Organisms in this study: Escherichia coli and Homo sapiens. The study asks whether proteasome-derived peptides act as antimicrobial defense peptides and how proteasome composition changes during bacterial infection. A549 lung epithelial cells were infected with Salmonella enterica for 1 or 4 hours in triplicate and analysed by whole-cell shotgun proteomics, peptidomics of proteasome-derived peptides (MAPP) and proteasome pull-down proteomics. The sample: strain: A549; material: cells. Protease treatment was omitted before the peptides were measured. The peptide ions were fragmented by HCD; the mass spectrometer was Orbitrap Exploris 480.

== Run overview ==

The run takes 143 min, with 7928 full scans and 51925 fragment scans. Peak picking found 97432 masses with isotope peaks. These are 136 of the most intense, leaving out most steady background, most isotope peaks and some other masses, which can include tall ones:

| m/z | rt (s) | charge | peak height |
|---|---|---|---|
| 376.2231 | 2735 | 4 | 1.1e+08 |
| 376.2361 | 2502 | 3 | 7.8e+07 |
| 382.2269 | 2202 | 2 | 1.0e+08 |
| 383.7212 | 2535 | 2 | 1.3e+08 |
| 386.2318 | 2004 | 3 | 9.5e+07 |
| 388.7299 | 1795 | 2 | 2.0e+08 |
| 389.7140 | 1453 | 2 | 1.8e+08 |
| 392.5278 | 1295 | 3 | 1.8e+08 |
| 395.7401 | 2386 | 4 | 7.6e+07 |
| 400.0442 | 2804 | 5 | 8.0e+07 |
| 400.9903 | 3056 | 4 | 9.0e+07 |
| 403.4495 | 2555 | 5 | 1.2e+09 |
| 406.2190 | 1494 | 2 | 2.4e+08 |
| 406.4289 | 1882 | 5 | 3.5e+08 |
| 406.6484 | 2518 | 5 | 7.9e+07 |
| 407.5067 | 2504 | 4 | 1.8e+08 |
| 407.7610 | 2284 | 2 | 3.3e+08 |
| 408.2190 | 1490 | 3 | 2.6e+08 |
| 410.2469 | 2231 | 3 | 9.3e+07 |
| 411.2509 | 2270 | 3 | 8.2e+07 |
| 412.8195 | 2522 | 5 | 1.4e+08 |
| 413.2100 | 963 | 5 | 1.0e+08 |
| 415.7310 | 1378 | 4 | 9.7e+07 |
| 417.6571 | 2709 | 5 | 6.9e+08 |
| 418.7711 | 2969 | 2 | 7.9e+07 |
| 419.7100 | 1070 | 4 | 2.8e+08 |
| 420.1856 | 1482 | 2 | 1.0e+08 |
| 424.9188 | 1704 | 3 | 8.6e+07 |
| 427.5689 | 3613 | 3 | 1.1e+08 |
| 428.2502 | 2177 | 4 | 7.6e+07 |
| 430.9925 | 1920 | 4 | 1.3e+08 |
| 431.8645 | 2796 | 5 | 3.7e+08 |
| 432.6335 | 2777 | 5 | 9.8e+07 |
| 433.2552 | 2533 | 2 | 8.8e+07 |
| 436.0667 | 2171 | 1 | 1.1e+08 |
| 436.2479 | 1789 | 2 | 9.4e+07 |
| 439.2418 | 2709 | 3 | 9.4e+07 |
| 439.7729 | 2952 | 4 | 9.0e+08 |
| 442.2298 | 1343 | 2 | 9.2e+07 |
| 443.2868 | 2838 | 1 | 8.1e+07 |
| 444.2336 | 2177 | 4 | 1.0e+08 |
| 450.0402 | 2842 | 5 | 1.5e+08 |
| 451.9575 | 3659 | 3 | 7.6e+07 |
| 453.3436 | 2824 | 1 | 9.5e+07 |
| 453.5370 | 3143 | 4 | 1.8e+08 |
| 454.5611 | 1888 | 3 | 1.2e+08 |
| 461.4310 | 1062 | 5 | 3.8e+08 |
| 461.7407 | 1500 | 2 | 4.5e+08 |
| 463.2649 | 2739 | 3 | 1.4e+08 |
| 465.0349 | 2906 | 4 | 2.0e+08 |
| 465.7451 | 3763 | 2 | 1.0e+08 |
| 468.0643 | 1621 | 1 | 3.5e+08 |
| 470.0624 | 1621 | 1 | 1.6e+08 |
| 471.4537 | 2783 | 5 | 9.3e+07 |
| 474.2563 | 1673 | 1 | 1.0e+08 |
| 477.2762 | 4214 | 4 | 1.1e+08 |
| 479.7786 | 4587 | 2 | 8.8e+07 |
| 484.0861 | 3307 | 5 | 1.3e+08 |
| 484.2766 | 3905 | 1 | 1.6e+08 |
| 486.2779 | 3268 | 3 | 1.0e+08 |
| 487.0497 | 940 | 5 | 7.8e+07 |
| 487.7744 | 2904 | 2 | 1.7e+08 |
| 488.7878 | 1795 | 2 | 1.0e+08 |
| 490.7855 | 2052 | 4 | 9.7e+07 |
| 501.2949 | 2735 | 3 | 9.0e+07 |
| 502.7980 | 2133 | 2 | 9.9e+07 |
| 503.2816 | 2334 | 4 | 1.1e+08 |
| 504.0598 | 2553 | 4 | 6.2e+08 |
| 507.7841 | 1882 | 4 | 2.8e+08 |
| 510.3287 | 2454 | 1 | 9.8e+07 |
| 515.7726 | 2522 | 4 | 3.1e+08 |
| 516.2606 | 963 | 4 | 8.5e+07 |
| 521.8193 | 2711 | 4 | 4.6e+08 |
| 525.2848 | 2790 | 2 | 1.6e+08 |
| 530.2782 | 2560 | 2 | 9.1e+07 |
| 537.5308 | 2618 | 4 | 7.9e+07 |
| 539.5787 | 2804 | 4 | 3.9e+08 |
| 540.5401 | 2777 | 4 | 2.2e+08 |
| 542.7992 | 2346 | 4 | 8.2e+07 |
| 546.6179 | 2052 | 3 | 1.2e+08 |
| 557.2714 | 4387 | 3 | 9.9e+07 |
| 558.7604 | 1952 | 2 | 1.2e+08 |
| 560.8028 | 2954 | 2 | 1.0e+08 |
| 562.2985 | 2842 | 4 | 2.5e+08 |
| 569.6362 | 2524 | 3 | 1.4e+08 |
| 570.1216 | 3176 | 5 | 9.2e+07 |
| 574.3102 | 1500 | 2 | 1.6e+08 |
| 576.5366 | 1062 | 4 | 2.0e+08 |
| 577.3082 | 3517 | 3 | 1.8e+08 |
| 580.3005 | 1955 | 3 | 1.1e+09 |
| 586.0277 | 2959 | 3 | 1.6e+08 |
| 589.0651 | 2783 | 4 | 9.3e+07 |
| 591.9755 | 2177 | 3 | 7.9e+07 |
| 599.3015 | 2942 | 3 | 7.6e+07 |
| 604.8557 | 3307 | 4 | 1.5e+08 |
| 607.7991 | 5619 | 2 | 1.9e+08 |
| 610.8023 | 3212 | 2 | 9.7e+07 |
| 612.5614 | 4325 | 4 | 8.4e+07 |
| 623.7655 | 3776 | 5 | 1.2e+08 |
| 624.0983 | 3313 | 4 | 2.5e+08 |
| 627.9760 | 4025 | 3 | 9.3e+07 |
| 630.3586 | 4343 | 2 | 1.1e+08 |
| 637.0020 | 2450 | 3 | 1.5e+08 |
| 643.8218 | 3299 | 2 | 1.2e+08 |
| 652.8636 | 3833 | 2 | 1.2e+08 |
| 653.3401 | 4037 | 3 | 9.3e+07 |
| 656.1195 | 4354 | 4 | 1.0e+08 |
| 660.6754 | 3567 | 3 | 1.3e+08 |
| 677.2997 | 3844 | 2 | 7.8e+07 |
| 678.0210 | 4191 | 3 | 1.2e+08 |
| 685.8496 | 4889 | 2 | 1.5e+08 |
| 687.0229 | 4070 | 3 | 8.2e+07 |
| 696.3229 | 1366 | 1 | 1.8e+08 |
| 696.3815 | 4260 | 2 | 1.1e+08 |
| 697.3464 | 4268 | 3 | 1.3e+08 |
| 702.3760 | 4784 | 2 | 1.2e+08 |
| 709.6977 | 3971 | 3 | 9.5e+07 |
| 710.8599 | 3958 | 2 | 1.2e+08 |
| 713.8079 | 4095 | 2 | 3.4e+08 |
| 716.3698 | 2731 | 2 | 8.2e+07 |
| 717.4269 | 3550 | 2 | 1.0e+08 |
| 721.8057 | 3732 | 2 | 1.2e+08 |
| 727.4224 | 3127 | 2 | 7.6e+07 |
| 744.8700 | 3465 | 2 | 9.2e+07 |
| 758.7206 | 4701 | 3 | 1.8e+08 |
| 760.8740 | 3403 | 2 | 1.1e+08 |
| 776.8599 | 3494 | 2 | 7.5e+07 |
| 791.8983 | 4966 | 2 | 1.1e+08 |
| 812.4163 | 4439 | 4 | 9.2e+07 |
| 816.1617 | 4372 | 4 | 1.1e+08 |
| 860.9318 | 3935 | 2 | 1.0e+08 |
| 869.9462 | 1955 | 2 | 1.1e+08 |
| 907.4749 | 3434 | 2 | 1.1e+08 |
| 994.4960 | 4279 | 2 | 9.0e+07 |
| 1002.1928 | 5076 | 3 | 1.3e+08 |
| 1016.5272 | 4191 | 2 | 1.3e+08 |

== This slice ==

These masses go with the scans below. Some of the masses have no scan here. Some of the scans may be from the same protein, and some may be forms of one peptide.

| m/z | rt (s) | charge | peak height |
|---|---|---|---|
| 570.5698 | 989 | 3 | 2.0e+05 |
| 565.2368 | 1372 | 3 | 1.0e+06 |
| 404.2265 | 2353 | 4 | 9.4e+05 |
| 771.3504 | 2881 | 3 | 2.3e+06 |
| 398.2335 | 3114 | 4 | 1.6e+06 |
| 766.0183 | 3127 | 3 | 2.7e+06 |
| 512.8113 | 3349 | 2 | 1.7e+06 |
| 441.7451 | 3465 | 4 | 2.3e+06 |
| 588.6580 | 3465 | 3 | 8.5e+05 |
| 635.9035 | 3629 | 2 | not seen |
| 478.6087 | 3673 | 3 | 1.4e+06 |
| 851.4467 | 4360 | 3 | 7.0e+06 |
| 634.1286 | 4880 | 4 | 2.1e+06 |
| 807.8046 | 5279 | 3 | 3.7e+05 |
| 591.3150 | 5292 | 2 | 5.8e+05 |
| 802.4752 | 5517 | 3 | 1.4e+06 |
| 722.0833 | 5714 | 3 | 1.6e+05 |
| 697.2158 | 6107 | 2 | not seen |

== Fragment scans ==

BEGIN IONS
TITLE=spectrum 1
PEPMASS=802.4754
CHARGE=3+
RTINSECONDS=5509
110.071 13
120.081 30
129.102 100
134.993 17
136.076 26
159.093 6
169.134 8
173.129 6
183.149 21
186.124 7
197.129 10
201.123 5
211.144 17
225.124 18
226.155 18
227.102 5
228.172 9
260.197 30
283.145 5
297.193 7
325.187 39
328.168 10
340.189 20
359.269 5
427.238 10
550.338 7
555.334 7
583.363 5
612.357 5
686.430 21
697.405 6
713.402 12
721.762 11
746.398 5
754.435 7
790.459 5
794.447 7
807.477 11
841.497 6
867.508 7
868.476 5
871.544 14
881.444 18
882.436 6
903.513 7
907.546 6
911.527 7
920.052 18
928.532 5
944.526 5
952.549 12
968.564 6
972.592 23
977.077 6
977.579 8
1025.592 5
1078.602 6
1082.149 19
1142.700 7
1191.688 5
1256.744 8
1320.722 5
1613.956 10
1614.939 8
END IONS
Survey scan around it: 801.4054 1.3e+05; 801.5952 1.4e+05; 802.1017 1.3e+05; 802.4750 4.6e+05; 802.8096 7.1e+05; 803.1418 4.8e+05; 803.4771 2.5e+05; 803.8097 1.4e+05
Marked peaks: 260.20: y2 +KL, 359.27: y3 +V, 686.43: y6 +PVM, 871.54: y8 +GK, 972.59: y9 +T, 1142.70: y11 +GL, 1256.74: y12 +N, 1613.96: y15 +PFL, 807.48: y15++, 920.05: y17++ +PK, 977.08: y18++ +N, 1082.15: y20++ +PL, 721.76: y20+++, 340.19: b3 +(+42.01)-SLP, 1320.72: b12, 911.53: y17-NH3++, 968.56: y18-NH3++, 225.12: b2-H2O, 325.19: internal PLN, 328.17: internal PVM, 427.24: internal PVMV, 550.34: internal PLNPK, 555.33: internal PVMVK, 583.36: internal PKPFL, 697.41: internal PKPFLN, 120.08: imm(F), 977.58: y18++ M+1
Leading candidate: (+42.01)-SLPLNPKPFLNGLTGKPVMVKL, fairly high, 90%

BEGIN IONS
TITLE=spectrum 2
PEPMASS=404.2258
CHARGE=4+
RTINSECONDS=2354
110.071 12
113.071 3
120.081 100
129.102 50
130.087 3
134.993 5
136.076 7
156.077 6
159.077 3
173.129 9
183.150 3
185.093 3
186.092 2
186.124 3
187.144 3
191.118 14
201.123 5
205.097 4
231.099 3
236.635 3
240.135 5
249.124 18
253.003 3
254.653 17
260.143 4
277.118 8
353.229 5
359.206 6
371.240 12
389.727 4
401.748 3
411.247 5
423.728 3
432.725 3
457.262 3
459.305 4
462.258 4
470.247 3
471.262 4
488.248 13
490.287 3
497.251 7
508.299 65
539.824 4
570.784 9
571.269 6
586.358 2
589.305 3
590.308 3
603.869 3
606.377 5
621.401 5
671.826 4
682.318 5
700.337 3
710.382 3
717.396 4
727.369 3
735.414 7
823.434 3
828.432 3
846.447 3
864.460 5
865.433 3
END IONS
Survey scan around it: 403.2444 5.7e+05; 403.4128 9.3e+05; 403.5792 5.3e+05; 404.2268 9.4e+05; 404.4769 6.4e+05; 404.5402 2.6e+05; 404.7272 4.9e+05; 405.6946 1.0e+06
Marked peaks: 156.08: y1 +H, 411.25: y3 +VR, 508.30: y4 +P, 254.65: y4++, 490.29: y8++, 539.82: y9++ +V, 603.87: y10++ +K, 277.12: b2 +FE, 488.25: b8-H2O++, 249.12: a2, 173.13: internal VT-CO, 201.12: internal VT, 231.10: internal TE, 260.14: internal MK, 353.23: internal PVR, 110.07: imm(H), 120.08: imm(F)
Leading candidate: FEMKVTEKIPVRH, high, 99%

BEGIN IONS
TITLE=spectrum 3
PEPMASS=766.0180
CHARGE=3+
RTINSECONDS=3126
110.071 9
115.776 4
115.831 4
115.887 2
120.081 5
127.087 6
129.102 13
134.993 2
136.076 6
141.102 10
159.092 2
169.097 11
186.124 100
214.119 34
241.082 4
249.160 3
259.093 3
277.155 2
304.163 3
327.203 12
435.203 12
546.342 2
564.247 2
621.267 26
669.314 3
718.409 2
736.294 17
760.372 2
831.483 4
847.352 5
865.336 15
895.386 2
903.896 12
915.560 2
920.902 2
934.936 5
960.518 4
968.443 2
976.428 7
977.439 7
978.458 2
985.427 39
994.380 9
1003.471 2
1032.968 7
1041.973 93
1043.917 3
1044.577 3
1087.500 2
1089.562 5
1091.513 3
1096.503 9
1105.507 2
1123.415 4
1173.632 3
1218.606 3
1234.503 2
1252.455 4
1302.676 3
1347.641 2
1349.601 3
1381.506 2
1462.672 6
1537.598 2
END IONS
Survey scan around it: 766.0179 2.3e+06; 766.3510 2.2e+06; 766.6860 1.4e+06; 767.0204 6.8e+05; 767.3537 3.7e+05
Marked peaks: 304.16: y2 +RE, 435.20: y3 +M, 564.25: y4 +E, 621.27: y5 +G, 736.29: y6 +D, 865.34: y7 +E, 994.38: y8 +E, 1123.42: y9 +E, 1252.46: y10 +E, 1381.51: y11 +E, 1537.60: y13 +GV, 847.35: y14++ +R, 903.90: y15++ +I, 985.43: y16++ +Y, 1041.97: y17++ +L, 1091.51: y18++ +V, 214.12: b2 +NV, 327.20: b3 +L, 1044.58: b9, 1173.63: b10 +E, 1302.68: b11 +E, 895.39: y15-NH3++, 976.43: y16-H2O++, 1032.97: y17-H2O++, 186.12: a2, 241.08: internal EE-H2O, 249.16: internal LY-CO, 259.09: internal EE, 277.16: internal LY, 546.34: internal LYIR, 136.08: imm(Y)
Leading candidate: NVLYIRGVEEEEEDGEMRE, high, 99%

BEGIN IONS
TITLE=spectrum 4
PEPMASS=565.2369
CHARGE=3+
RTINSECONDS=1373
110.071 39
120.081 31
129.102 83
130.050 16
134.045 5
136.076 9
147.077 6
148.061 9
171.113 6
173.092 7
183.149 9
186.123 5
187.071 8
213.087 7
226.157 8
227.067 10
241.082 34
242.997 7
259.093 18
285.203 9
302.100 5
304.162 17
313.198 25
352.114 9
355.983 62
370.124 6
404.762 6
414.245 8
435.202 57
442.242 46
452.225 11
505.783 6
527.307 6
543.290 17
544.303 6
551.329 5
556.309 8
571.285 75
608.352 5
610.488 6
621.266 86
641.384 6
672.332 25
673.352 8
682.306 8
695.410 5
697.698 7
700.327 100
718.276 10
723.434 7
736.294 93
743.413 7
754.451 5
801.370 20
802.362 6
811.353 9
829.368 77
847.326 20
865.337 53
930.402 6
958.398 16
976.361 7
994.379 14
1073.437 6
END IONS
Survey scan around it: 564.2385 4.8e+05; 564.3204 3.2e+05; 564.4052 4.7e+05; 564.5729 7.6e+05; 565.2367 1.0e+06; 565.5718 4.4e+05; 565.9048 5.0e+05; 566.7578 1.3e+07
Relative to scan 3, this peptide measures about 602.34 Da lighter. Shared peaks include scan 3's y2, y3, y5, y6, y7 and y8. Shifted by that mass: scan 3's b9 to 442.24 (b4 here), b10 to 571.29 (b5 here), b11 to 700.33 (b6 here).
Marked peaks: 148.06: y1 +E, 304.16: y2 +R, 435.20: y3 +M, 621.27: y5 +GE, 736.29: y6 +D, 865.34: y7 +E, 994.38: y8 +E, 313.20: b3 +RGV, 442.24: b4 +E, 571.29: b5 +E, 700.33: b6 +E, 829.37: b7 +E, 1073.44: b9 +ED, 130.05: y1-H2O, 718.28: y6-H2O, 847.33: y7-H2O, 976.36: y8-H2O, 811.35: b7-H2O, 285.20: a3, 414.25: a4, 543.29: a5, 672.33: a6, 801.37: a7, 187.07: internal GE, 241.08: internal EE-H2O, 259.09: internal EE, 302.10: internal EDG
Leading candidate: RGVEEEEEDGEMRE, high, 99%

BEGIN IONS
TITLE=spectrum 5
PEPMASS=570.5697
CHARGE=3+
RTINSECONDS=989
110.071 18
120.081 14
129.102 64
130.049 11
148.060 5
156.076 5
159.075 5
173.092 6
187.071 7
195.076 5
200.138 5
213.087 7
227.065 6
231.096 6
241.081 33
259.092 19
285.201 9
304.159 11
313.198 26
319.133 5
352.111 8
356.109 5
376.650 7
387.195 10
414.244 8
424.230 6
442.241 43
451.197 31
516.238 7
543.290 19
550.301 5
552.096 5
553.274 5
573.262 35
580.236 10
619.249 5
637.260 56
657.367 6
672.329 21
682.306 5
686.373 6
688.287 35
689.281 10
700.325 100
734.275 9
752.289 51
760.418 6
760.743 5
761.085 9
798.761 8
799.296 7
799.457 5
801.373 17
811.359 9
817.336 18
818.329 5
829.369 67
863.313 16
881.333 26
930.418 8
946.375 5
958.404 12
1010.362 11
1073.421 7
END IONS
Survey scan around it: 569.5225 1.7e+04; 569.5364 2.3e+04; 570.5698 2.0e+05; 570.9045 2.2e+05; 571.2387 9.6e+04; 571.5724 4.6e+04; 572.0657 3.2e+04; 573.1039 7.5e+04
Relative to scan 4, the neutral mass is about 16.00 Da heavier. The peaks in common include scan 4's b3, b4, b6, b7, b9, y1 and y2. Moved by the same mass: that scan's y3 to 451.20, y5 to 637.26, y6 to 752.29, y7 to 881.33, y8 to 1010.36.
Marked peaks: 148.06: y1 +E, 304.16: y2 +R, 451.20: y3 +M(+15.99), 580.24: y4 +E, 637.26: y5 +G, 319.13: y5++, 752.29: y6 +D, 376.65: y6++, 881.33: y7 +E, 1010.36: y8 +E, 313.20: b3 +RGV, 442.24: b4 +E, 700.33: b6 +EE, 829.37: b7 +E, 958.40: b8 +E, 1073.42: b9 +D, 130.05: y1-H2O, 387.20: y3-CH4SO, 516.24: y4-CH4SO, 573.26: y5-CH4SO, 619.25: y5-H2O, 688.29: y6-CH4SO, 734.28: y6-H2O, 817.34: y7-CH4SO, 863.31: y7-H2O, 946.38: y8-CH4SO, 424.23: b4-H2O, 553.27: b5-H2O, 682.31: b6-H2O, 811.36: b7-H2O, 285.20: a3, 414.24: a4, 672.33: a6, 801.37: a7, 930.42: a8, 159.08: internal GE-CO, 187.07: internal GE, 231.10: internal EE-CO, 241.08: internal EE-H2O, 259.09: internal EE
Leading candidate: RGVEEEEEDGEM(+15.99)RE, high, 99%

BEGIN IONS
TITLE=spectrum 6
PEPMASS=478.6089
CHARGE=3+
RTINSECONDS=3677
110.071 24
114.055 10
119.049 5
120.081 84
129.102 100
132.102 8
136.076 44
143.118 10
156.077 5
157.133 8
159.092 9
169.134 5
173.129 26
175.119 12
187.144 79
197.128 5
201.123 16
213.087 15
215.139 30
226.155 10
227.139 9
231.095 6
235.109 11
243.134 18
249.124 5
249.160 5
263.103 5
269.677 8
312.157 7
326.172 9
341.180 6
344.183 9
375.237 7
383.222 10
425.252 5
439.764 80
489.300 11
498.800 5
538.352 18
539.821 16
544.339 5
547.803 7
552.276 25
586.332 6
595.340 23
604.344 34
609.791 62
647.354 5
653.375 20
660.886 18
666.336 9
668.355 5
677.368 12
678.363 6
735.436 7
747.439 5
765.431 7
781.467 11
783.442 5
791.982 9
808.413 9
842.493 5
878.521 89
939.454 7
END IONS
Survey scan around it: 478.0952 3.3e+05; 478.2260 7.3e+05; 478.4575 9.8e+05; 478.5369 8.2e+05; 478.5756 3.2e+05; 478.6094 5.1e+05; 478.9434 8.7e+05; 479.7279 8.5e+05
Marked peaks: 132.10: y1 +L, 538.35: y4 +LRH, 269.68: y4++, 653.38: y5 +D, 781.47: y6 +K, 878.52: y7 +P, 439.76: y7++, 489.30: y8++ +V, 539.82: y9++ +T, 604.34: y10++ +E, 660.89: y11++ +L, 114.06: b1 +(+42.01)-A, 227.14: b2 +L, 595.34: y10-H2O++, 326.17: internal LET-H2O, 341.18: internal PKD, 344.18: internal LET, 110.07: imm(H)
Leading candidate: (+42.01)-ALETVPKDLRHL, high, 99%

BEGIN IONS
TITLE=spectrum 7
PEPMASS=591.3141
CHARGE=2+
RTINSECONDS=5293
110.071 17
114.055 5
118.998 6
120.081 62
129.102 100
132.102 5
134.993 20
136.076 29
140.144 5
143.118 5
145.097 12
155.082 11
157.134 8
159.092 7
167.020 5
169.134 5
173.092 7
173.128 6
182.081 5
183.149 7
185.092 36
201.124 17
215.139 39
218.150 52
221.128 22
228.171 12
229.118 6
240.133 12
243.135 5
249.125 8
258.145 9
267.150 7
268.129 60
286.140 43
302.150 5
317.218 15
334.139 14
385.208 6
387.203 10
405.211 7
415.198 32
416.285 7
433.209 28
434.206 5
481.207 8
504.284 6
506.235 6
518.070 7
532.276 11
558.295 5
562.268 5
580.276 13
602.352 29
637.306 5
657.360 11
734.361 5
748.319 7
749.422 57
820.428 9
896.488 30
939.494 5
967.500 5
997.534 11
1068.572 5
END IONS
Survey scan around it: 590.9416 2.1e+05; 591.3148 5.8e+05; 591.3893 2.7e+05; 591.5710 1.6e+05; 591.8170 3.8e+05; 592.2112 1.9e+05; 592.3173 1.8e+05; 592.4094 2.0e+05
Marked peaks: 218.15: y2 +KA, 317.22: y3 +V, 416.29: y4 +V, 602.35: y6 +GE, 749.42: y7 +F, 896.49: y8 +F, 997.53: y9 +T, 1068.57: y10 +A, 114.06: b1 +(+42.01)-A, 185.09: b2 +A, 286.14: b3 +T, 433.21: b4 +F, 580.28: b5 +F, 201.12: y2-NH3, 268.13: b3-H2O, 415.20: b4-H2O, 562.27: b5-H2O, 258.15: a3, 405.21: a4, 145.10: internal AT-CO, 155.08: internal AT-H2O, 173.09: internal AT, 221.13: internal TF-CO, 228.17: internal VK, 229.12: internal EV, 249.13: internal TF, 334.14: internal FGE, 385.21: internal GEVV, 481.21: internal FFGE, 120.08: imm(F)
Leading candidate: (+42.01)-AATFFGEVVKA, high, 99%

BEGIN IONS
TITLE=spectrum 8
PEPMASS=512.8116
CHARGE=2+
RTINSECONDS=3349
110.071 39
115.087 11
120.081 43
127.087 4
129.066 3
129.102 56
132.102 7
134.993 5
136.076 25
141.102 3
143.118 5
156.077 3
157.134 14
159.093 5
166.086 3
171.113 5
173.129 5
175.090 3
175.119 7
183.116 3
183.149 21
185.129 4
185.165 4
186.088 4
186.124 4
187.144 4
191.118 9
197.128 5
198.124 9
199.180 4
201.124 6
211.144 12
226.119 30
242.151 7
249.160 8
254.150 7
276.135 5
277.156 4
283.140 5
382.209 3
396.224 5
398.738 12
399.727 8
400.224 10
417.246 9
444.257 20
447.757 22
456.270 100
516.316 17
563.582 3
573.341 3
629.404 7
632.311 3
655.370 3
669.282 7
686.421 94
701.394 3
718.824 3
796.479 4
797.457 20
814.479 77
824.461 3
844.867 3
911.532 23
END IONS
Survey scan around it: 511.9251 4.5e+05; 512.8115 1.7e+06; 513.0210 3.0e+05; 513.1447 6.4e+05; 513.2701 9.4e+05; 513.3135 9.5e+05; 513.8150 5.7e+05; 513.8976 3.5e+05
Marked peaks: 132.10: y1 +L, 417.25: y3 +RE, 516.32: y4 +V, 629.40: y5 +I, 686.42: y6 +G, 814.48: y7 +Q, 911.53: y8 +P, 456.27: y8++, 211.14: b2 +LP, 396.22: b4 +QG, 400.22: y3-NH3, 797.46: y7-NH3, 398.74: y7-H2O++, 447.76: y8-NH3++, 183.15: a2, 143.12: internal GI-CO, 171.11: internal GI, 186.09: internal QG, 198.12: internal PQ-CO, 226.12: internal PQ, 283.14: internal PQG
Leading candidate: LPQGIVREL, high, 99%

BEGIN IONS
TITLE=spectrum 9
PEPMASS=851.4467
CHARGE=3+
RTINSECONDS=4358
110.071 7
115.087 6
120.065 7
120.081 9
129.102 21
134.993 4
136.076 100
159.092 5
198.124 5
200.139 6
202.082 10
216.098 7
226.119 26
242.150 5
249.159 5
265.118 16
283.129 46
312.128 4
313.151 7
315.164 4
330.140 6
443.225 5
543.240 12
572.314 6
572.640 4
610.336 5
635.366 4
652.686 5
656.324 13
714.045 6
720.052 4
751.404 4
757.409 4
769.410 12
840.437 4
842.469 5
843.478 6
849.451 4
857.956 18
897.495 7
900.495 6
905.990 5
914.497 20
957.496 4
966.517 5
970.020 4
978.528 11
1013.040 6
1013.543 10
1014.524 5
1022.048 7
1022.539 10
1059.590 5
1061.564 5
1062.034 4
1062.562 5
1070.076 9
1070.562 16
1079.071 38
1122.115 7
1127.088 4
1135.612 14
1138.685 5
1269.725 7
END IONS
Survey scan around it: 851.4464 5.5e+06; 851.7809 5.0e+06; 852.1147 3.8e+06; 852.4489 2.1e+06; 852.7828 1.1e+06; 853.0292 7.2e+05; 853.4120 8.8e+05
Marked peaks: 120.07: y1 +T, 283.13: y2 +Y, 1070.08: y18++, 226.12: b2 +PQ, 313.15: b3 +S, 543.24: b5 +TE, 656.32: b6 +I, 769.41: b7 +L, 1138.69: b10 +KKL, 1269.73: b11 +M, 635.37: b11++, 857.96: b15++, 914.50: b16++ +I, 978.53: b17++ +Q, 1022.05: b18++ +S, 1079.07: b19++ +N, 1135.61: b20++ +I, 265.12: y2-H2O, 1061.56: y18-NH3++, 751.40: b7-H2O, 849.45: b15-NH3++, 905.99: b16-NH3++, 970.02: b17-NH3++, 1013.04: b18-H2O++, 1127.09: b20-NH3++, 198.12: a2, 202.08: internal SN, 216.10: internal QS, 242.15: internal IQ, 312.13: internal QSN-H2O, 315.16: internal SNI, 330.14: internal QSN, 443.23: internal IQSN, 136.08: imm(Y), 1013.54: b18-H2O++ M+1
Leading candidate: PQSTEILKKLMTTNEIQSNIYT, high, 99%

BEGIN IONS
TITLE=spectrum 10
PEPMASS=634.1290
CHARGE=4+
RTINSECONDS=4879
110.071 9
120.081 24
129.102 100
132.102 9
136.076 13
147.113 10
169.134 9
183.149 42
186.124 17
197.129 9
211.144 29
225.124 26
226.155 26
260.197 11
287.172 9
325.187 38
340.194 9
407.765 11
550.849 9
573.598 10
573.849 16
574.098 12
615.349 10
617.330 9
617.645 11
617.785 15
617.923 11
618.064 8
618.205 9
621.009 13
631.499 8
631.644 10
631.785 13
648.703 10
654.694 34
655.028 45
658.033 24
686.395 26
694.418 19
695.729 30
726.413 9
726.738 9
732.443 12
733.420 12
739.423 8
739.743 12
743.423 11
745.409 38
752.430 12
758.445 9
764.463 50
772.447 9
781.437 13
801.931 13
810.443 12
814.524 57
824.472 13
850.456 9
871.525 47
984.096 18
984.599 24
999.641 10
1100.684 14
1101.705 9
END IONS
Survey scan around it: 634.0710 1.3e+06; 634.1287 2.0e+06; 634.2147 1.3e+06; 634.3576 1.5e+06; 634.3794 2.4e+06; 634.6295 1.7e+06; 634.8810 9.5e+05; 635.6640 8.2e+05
Compared with scan 1, this peptide measures about 128.08 Da heavier. Moved by the same mass, divided by the ion's charge: scan 1's y6 to 814.52 (y7 here), y8 to 999.64 (y9 here), y9 to 1100.68 (y10 here), y15++ to 871.53 (y16++ here), y17++ to 984.10 (y18++ here).
Marked peaks: 147.11: y1 +K, 260.20: y2 +L, 814.52: y7, 407.77: y7++, 999.64: y9 +GK, 1100.68: y10 +T, 550.85: y10++, 871.53: y16++, 984.10: y18++ +PK, 694.42: y19+++ +N, 764.46: y21+++ +PL, 573.60: y21++++, 129.10: y1-H2O, 225.12: b2-H2O, 287.17: internal TGK, 325.19: internal PLN, 120.08: imm(F), 573.85: y21++++ M+1, 574.10: y21++++ M+2, 984.60: y18++ M+1
Leading candidate: (+42.01)-SLPLNPKPFLNGLTGKPVMVKLK, fairly high, 90%

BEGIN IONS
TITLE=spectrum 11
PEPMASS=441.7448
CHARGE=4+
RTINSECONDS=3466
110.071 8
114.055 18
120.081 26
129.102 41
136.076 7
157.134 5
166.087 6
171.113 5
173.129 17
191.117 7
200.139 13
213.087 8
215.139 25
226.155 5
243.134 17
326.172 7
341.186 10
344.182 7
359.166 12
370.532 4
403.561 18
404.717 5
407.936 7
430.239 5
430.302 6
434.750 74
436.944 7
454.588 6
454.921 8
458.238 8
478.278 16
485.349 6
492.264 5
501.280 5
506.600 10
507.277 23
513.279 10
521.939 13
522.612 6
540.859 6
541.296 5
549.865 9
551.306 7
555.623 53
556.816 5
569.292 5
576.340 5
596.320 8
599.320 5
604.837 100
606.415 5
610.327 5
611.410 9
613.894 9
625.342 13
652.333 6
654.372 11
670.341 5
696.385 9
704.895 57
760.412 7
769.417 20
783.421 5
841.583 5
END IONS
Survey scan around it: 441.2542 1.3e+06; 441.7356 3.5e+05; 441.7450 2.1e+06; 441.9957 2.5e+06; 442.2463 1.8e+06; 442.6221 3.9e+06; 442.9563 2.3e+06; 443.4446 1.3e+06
Against scan 6, the neutral mass is about 330.15 Da heavier. Recurring here: that scan's b1. Moved by the same mass, divided by the ion's charge: that scan's y4++ to 434.75 (y7++ here), y7++ to 604.84 (y10++ here), y8++ to 654.37 (y11++ here), y9++ to 704.90 (y12++ here), y10++ to 769.42 (y13++ here).
Marked peaks: 434.75: y7++, 492.26: y8++ +D, 604.84: y10++ +PK, 403.56: y10+++, 654.37: y11++ +V, 704.90: y12++ +T, 769.42: y13++ +E, 513.28: y13+++, 114.06: b1 +(+42.01)-A, 596.32: y10-NH3++, 696.39: y12-NH3++, 760.41: y13-H2O++, 215.14: internal LE-CO, 226.16: internal PK, 243.13: internal LE, 326.17: internal LET-H2O, 344.18: internal LET, 110.07: imm(H)
Leading candidate: (+42.01)-ALETVPKDLRHLRAC, fairly high, 95%

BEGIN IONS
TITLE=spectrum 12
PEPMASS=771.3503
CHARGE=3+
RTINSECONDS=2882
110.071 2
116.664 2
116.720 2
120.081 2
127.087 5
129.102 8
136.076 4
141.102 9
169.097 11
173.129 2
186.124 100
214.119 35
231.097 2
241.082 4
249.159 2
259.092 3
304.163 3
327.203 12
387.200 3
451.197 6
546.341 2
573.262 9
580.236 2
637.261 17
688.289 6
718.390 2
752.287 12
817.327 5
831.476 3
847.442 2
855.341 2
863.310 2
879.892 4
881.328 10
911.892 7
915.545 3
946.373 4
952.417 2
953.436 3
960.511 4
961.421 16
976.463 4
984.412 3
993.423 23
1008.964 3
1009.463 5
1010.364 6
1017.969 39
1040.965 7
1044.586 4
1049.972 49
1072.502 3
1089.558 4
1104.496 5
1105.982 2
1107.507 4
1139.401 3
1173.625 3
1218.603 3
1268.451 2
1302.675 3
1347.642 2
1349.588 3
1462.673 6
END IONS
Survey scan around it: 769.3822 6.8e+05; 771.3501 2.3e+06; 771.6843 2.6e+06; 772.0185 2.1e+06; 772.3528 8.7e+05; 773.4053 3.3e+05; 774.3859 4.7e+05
Against scan 3, the neutral mass is about 16.00 Da heavier. Shared peaks include scan 3's b2, b3, b9, b10, b11 and y2. Moved by the same mass: that scan's y3 to 451.20, y4 to 580.24, y5 to 637.26, y6 to 752.29, y7 to 881.33.
Marked peaks: 304.16: y2 +RE, 451.20: y3 +M(+15.99), 580.24: y4 +E, 637.26: y5 +G, 752.29: y6 +D, 881.33: y7 +E, 1010.36: y8 +E, 1139.40: y9 +E, 1268.45: y10 +E, 855.34: y14++, 911.89: y15++ +I, 993.42: y16++ +Y, 1049.97: y17++ +L, 214.12: b2 +NV, 327.20: b3 +L, 915.55: b8, 1044.59: b9 +E, 1173.63: b10 +E, 1302.68: b11 +E, 387.20: y3-CH4SO, 573.26: y5-CH4SO, 688.29: y6-CH4SO, 817.33: y7-CH4SO, 863.31: y7-H2O, 946.37: y8-CH4SO, 879.89: y15-CH4SO++, 961.42: y16-CH4SO++, 984.41: y16-H2O++, 1017.97: y17-CH4SO++, 1040.97: y17-H2O++, 186.12: a2, 231.10: internal EE-CO, 241.08: internal EE-H2O, 259.09: internal EE, 546.34: internal LYIR, 136.08: imm(Y)
Leading candidate: NVLYIRGVEEEEEDGEM(+15.99)RE, high, 99%

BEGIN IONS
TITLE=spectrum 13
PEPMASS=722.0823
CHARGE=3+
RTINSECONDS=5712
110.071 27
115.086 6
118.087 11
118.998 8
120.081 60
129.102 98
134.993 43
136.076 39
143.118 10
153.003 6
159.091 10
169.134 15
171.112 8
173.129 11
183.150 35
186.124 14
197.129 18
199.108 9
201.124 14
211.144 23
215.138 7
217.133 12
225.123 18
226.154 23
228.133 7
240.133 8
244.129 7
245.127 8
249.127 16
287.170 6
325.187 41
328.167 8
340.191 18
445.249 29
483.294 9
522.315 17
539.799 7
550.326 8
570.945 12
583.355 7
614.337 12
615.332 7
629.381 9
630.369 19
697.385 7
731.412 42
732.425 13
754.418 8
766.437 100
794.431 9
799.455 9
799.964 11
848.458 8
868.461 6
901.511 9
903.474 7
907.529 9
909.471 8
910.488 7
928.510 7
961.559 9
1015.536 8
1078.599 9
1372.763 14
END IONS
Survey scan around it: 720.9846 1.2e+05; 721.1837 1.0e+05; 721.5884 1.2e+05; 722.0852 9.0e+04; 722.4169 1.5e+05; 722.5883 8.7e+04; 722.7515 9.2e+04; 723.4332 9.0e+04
Against scan 1, the neutral mass is about 241.18 Da lighter. The peaks in common include that scan's b3. Shifted by that mass: that scan's y3 to 118.09 (y1 here), y6 to 445.25 (y4 here), y8 to 630.37 (y6 here), y9 to 731.41 (y7 here), y11 to 901.51 (y9 here).
Marked peaks: 118.09: y1 +V, 249.13: y2 +M, 445.25: y4 +PV, 287.17: y5++ +K, 630.37: y6 +G, 731.41: y7 +T, 901.51: y9 +GL, 1372.76: y13, 799.46: y15++ +PK, 961.56: y18++ +PLN, 340.19: b3 +(+42.01)-SLP, 225.12: b2-H2O, 215.14: a2, 325.19: internal PLN, 328.17: internal PVM, 120.08: imm(F), 799.96: y15++ M+1
Leading candidate: (+42.01)-SLPLNPKPFLNGLTGKPVMV, fairly high, 90%

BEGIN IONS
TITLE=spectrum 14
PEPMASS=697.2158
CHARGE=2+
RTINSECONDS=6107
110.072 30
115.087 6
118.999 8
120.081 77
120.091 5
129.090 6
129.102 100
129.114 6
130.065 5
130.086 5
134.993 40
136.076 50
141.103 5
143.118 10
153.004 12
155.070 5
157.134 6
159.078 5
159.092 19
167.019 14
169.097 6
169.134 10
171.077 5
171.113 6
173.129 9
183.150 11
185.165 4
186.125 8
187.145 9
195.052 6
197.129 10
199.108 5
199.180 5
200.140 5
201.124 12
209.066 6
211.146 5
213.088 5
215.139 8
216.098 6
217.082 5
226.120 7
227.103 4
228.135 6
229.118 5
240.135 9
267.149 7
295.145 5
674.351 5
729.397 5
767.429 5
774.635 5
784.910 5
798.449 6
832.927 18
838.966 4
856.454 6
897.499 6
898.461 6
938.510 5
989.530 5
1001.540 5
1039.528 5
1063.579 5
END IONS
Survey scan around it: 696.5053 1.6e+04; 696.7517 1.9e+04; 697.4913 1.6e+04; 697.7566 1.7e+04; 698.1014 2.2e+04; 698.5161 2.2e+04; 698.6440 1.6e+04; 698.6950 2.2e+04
Marked peaks: no ion series assigned
Leading candidate: no peptide assigned

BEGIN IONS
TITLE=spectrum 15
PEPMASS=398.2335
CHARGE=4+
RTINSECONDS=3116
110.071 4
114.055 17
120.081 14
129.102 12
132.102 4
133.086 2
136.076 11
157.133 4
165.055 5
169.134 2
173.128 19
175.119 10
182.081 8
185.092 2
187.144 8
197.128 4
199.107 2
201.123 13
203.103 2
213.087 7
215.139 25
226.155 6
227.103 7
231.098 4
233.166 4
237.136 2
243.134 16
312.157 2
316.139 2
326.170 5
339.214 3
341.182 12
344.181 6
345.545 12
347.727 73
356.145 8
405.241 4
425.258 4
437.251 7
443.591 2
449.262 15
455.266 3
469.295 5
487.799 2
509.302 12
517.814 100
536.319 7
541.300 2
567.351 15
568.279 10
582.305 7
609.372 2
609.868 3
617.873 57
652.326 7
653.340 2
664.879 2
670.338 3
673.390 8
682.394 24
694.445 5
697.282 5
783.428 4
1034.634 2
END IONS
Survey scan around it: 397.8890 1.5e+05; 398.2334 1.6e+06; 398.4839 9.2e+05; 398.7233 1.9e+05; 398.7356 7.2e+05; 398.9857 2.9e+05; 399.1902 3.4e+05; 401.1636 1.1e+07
Compared with scan 6, the neutral mass is about 156.10 Da heavier. Recurring here: that scan's b1. Moved by the same mass, divided by the ion's charge: that scan's y4 to 694.45 (y5 here), y4++ to 347.73 (y5++ here), y7 to 1034.63 (y8 here), y7++ to 517.81 (y8++ here), y8++ to 567.35 (y9++ here).
Marked peaks: 175.12: y1 +R, 425.26: y3 +HL, 694.45: y5 +LR, 347.73: y5++, 405.24: y6++ +D, 469.30: y7++ +K, 1034.63: y8 +P, 517.81: y8++, 345.55: y8+++, 567.35: y9++ +V, 617.87: y10++ +T, 682.39: y11++ +E, 455.27: y11+++, 114.06: b1 +(+42.01)-A, 339.21: y5-NH3++, 509.30: y8-NH3++, 673.39: y11-H2O++, 169.13: internal VP-CO, 173.13: internal TV-CO, 197.13: internal VP, 201.12: internal TV, 203.10: internal ET-CO, 213.09: internal ET-H2O, 215.14: internal LE-CO, 226.16: internal PK, 231.10: internal ET, 243.13: internal LE, 326.17: internal LET-H2O, 341.18: internal PKD, 344.18: internal LET, 110.07: imm(H)
Leading candidate: (+42.01)-ALETVPKDLRHLR, high, 99%

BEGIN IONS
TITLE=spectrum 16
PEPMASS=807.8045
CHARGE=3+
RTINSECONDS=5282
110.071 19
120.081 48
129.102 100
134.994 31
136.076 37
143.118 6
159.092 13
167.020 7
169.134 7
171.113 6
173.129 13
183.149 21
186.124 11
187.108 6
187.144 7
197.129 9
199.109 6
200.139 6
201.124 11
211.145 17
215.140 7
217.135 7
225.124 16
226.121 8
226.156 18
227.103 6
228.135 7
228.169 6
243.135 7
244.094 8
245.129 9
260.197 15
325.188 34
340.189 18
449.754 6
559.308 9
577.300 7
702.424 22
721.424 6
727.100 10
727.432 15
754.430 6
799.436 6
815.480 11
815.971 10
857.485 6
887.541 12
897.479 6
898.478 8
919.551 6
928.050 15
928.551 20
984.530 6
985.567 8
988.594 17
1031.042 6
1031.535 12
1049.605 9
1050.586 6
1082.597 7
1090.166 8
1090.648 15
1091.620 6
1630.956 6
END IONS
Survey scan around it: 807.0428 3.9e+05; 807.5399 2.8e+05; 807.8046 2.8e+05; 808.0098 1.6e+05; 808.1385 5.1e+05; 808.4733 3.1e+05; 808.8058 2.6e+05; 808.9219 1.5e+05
Against scan 1, this peptide measures about 15.99 Da heavier. Recurring here: that scan's b3 and y2. Shifted by that mass, divided by the ion's charge: that scan's y6 to 702.42, y8 to 887.54, y9 to 988.59, y15++ to 815.48, y17++ to 928.05.
Marked peaks: 260.20: y2 +KL, 702.42: y6, 887.54: y8 +GK, 988.59: y9 +T, 815.48: y15++, 928.05: y17++ +PK, 727.10: y20+++ +PLN, 243.14: b2 +(+42.01)-SL, 340.19: b3 +P, 225.12: b2-H2O, 215.14: a2, 325.19: internal PLN, 120.08: imm(F), 727.43: y20+++ M+1, 928.55: y17++ M+1
Leading candidate: (+42.01)-SLPLNPKPFLNGLTGKPVM(+15.99)VKL, fairly high, 90%

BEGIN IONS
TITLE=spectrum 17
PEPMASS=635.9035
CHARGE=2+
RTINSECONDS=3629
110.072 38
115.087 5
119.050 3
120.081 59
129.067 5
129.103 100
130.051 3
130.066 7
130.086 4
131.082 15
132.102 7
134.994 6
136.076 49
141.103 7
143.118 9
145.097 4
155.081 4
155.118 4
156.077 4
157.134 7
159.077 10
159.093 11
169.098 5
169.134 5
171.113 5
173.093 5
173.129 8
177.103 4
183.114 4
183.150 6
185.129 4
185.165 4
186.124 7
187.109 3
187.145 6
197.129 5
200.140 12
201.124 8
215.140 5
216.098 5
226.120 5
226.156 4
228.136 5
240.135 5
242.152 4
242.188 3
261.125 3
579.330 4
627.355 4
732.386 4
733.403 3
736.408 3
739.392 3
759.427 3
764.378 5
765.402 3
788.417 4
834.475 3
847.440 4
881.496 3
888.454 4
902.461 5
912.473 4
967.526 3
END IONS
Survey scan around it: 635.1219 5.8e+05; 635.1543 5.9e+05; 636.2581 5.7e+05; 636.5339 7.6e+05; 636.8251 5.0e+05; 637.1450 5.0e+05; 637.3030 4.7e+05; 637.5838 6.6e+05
Marked peaks: no ion series assigned
Leading candidate: unknown

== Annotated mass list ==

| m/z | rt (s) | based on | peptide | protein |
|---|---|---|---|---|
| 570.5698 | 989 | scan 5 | RGVEEEEEDGEM(+15.99)RE | SNRPF |
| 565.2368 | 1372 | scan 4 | RGVEEEEEDGEMRE | SNRPF |
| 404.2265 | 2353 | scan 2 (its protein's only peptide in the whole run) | FEMKVTEKIPVRH | HNRNPU (rests on one peptide) |
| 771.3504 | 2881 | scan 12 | NVLYIRGVEEEEEDGEM(+15.99)RE | SNRPF |
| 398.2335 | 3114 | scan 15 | (+42.01)-ALETVPKDLRHLR | SUPT4H1 |
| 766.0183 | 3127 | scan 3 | NVLYIRGVEEEEEDGEMRE | SNRPF |
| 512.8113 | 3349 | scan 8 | LPQGIVREL | SUPT4H1 |
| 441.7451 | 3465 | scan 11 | (+42.01)-ALETVPKDLRHLRAC | SUPT4H1 |
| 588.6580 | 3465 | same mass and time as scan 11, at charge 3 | (+42.01)-ALETVPKDLRHLRAC | SUPT4H1 |
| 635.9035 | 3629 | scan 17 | unlabelled | - |
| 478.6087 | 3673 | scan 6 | (+42.01)-ALETVPKDLRHL | SUPT4H1 |
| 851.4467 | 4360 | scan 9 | PQSTEILKKLMTTNEIQSNIYT | PSMG1 |
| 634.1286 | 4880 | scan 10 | (+42.01)-SLPLNPKPFLNGLTGKPVMVKLK | SNRPF |
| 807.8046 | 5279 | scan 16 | (+42.01)-SLPLNPKPFLNGLTGKPVM(+15.99)VKL | SNRPF |
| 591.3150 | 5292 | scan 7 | (+42.01)-AATFFGEVVKA | PSMG1 |
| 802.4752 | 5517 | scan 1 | (+42.01)-SLPLNPKPFLNGLTGKPVMVKL | SNRPF |
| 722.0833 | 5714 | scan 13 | (+42.01)-SLPLNPKPFLNGLTGKPVMV | SNRPF |
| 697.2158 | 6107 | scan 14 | unlabelled | - |

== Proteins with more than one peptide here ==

- Scans 1, 3, 4, 5, 10, 12, 13 and 16: 5 peptides of Small nuclear ribonucleoprotein F (SNRPF, P62306). These scans cover residues 2-24 and 68-86 of its 86 residues.
- Scans 6, 8, 11 and 15: 4 peptides of Transcription elongation factor SPT4 (SUPT4H1, P63272). These scans cover residues 2-16 and 93-101 of its 117 residues.
- Scans 7 and 9: 2 peptides of Proteasome assembly chaperone 1 (PSMG1, O95456). These scans cover residues 2-12 and 267-288 of its 288 residues.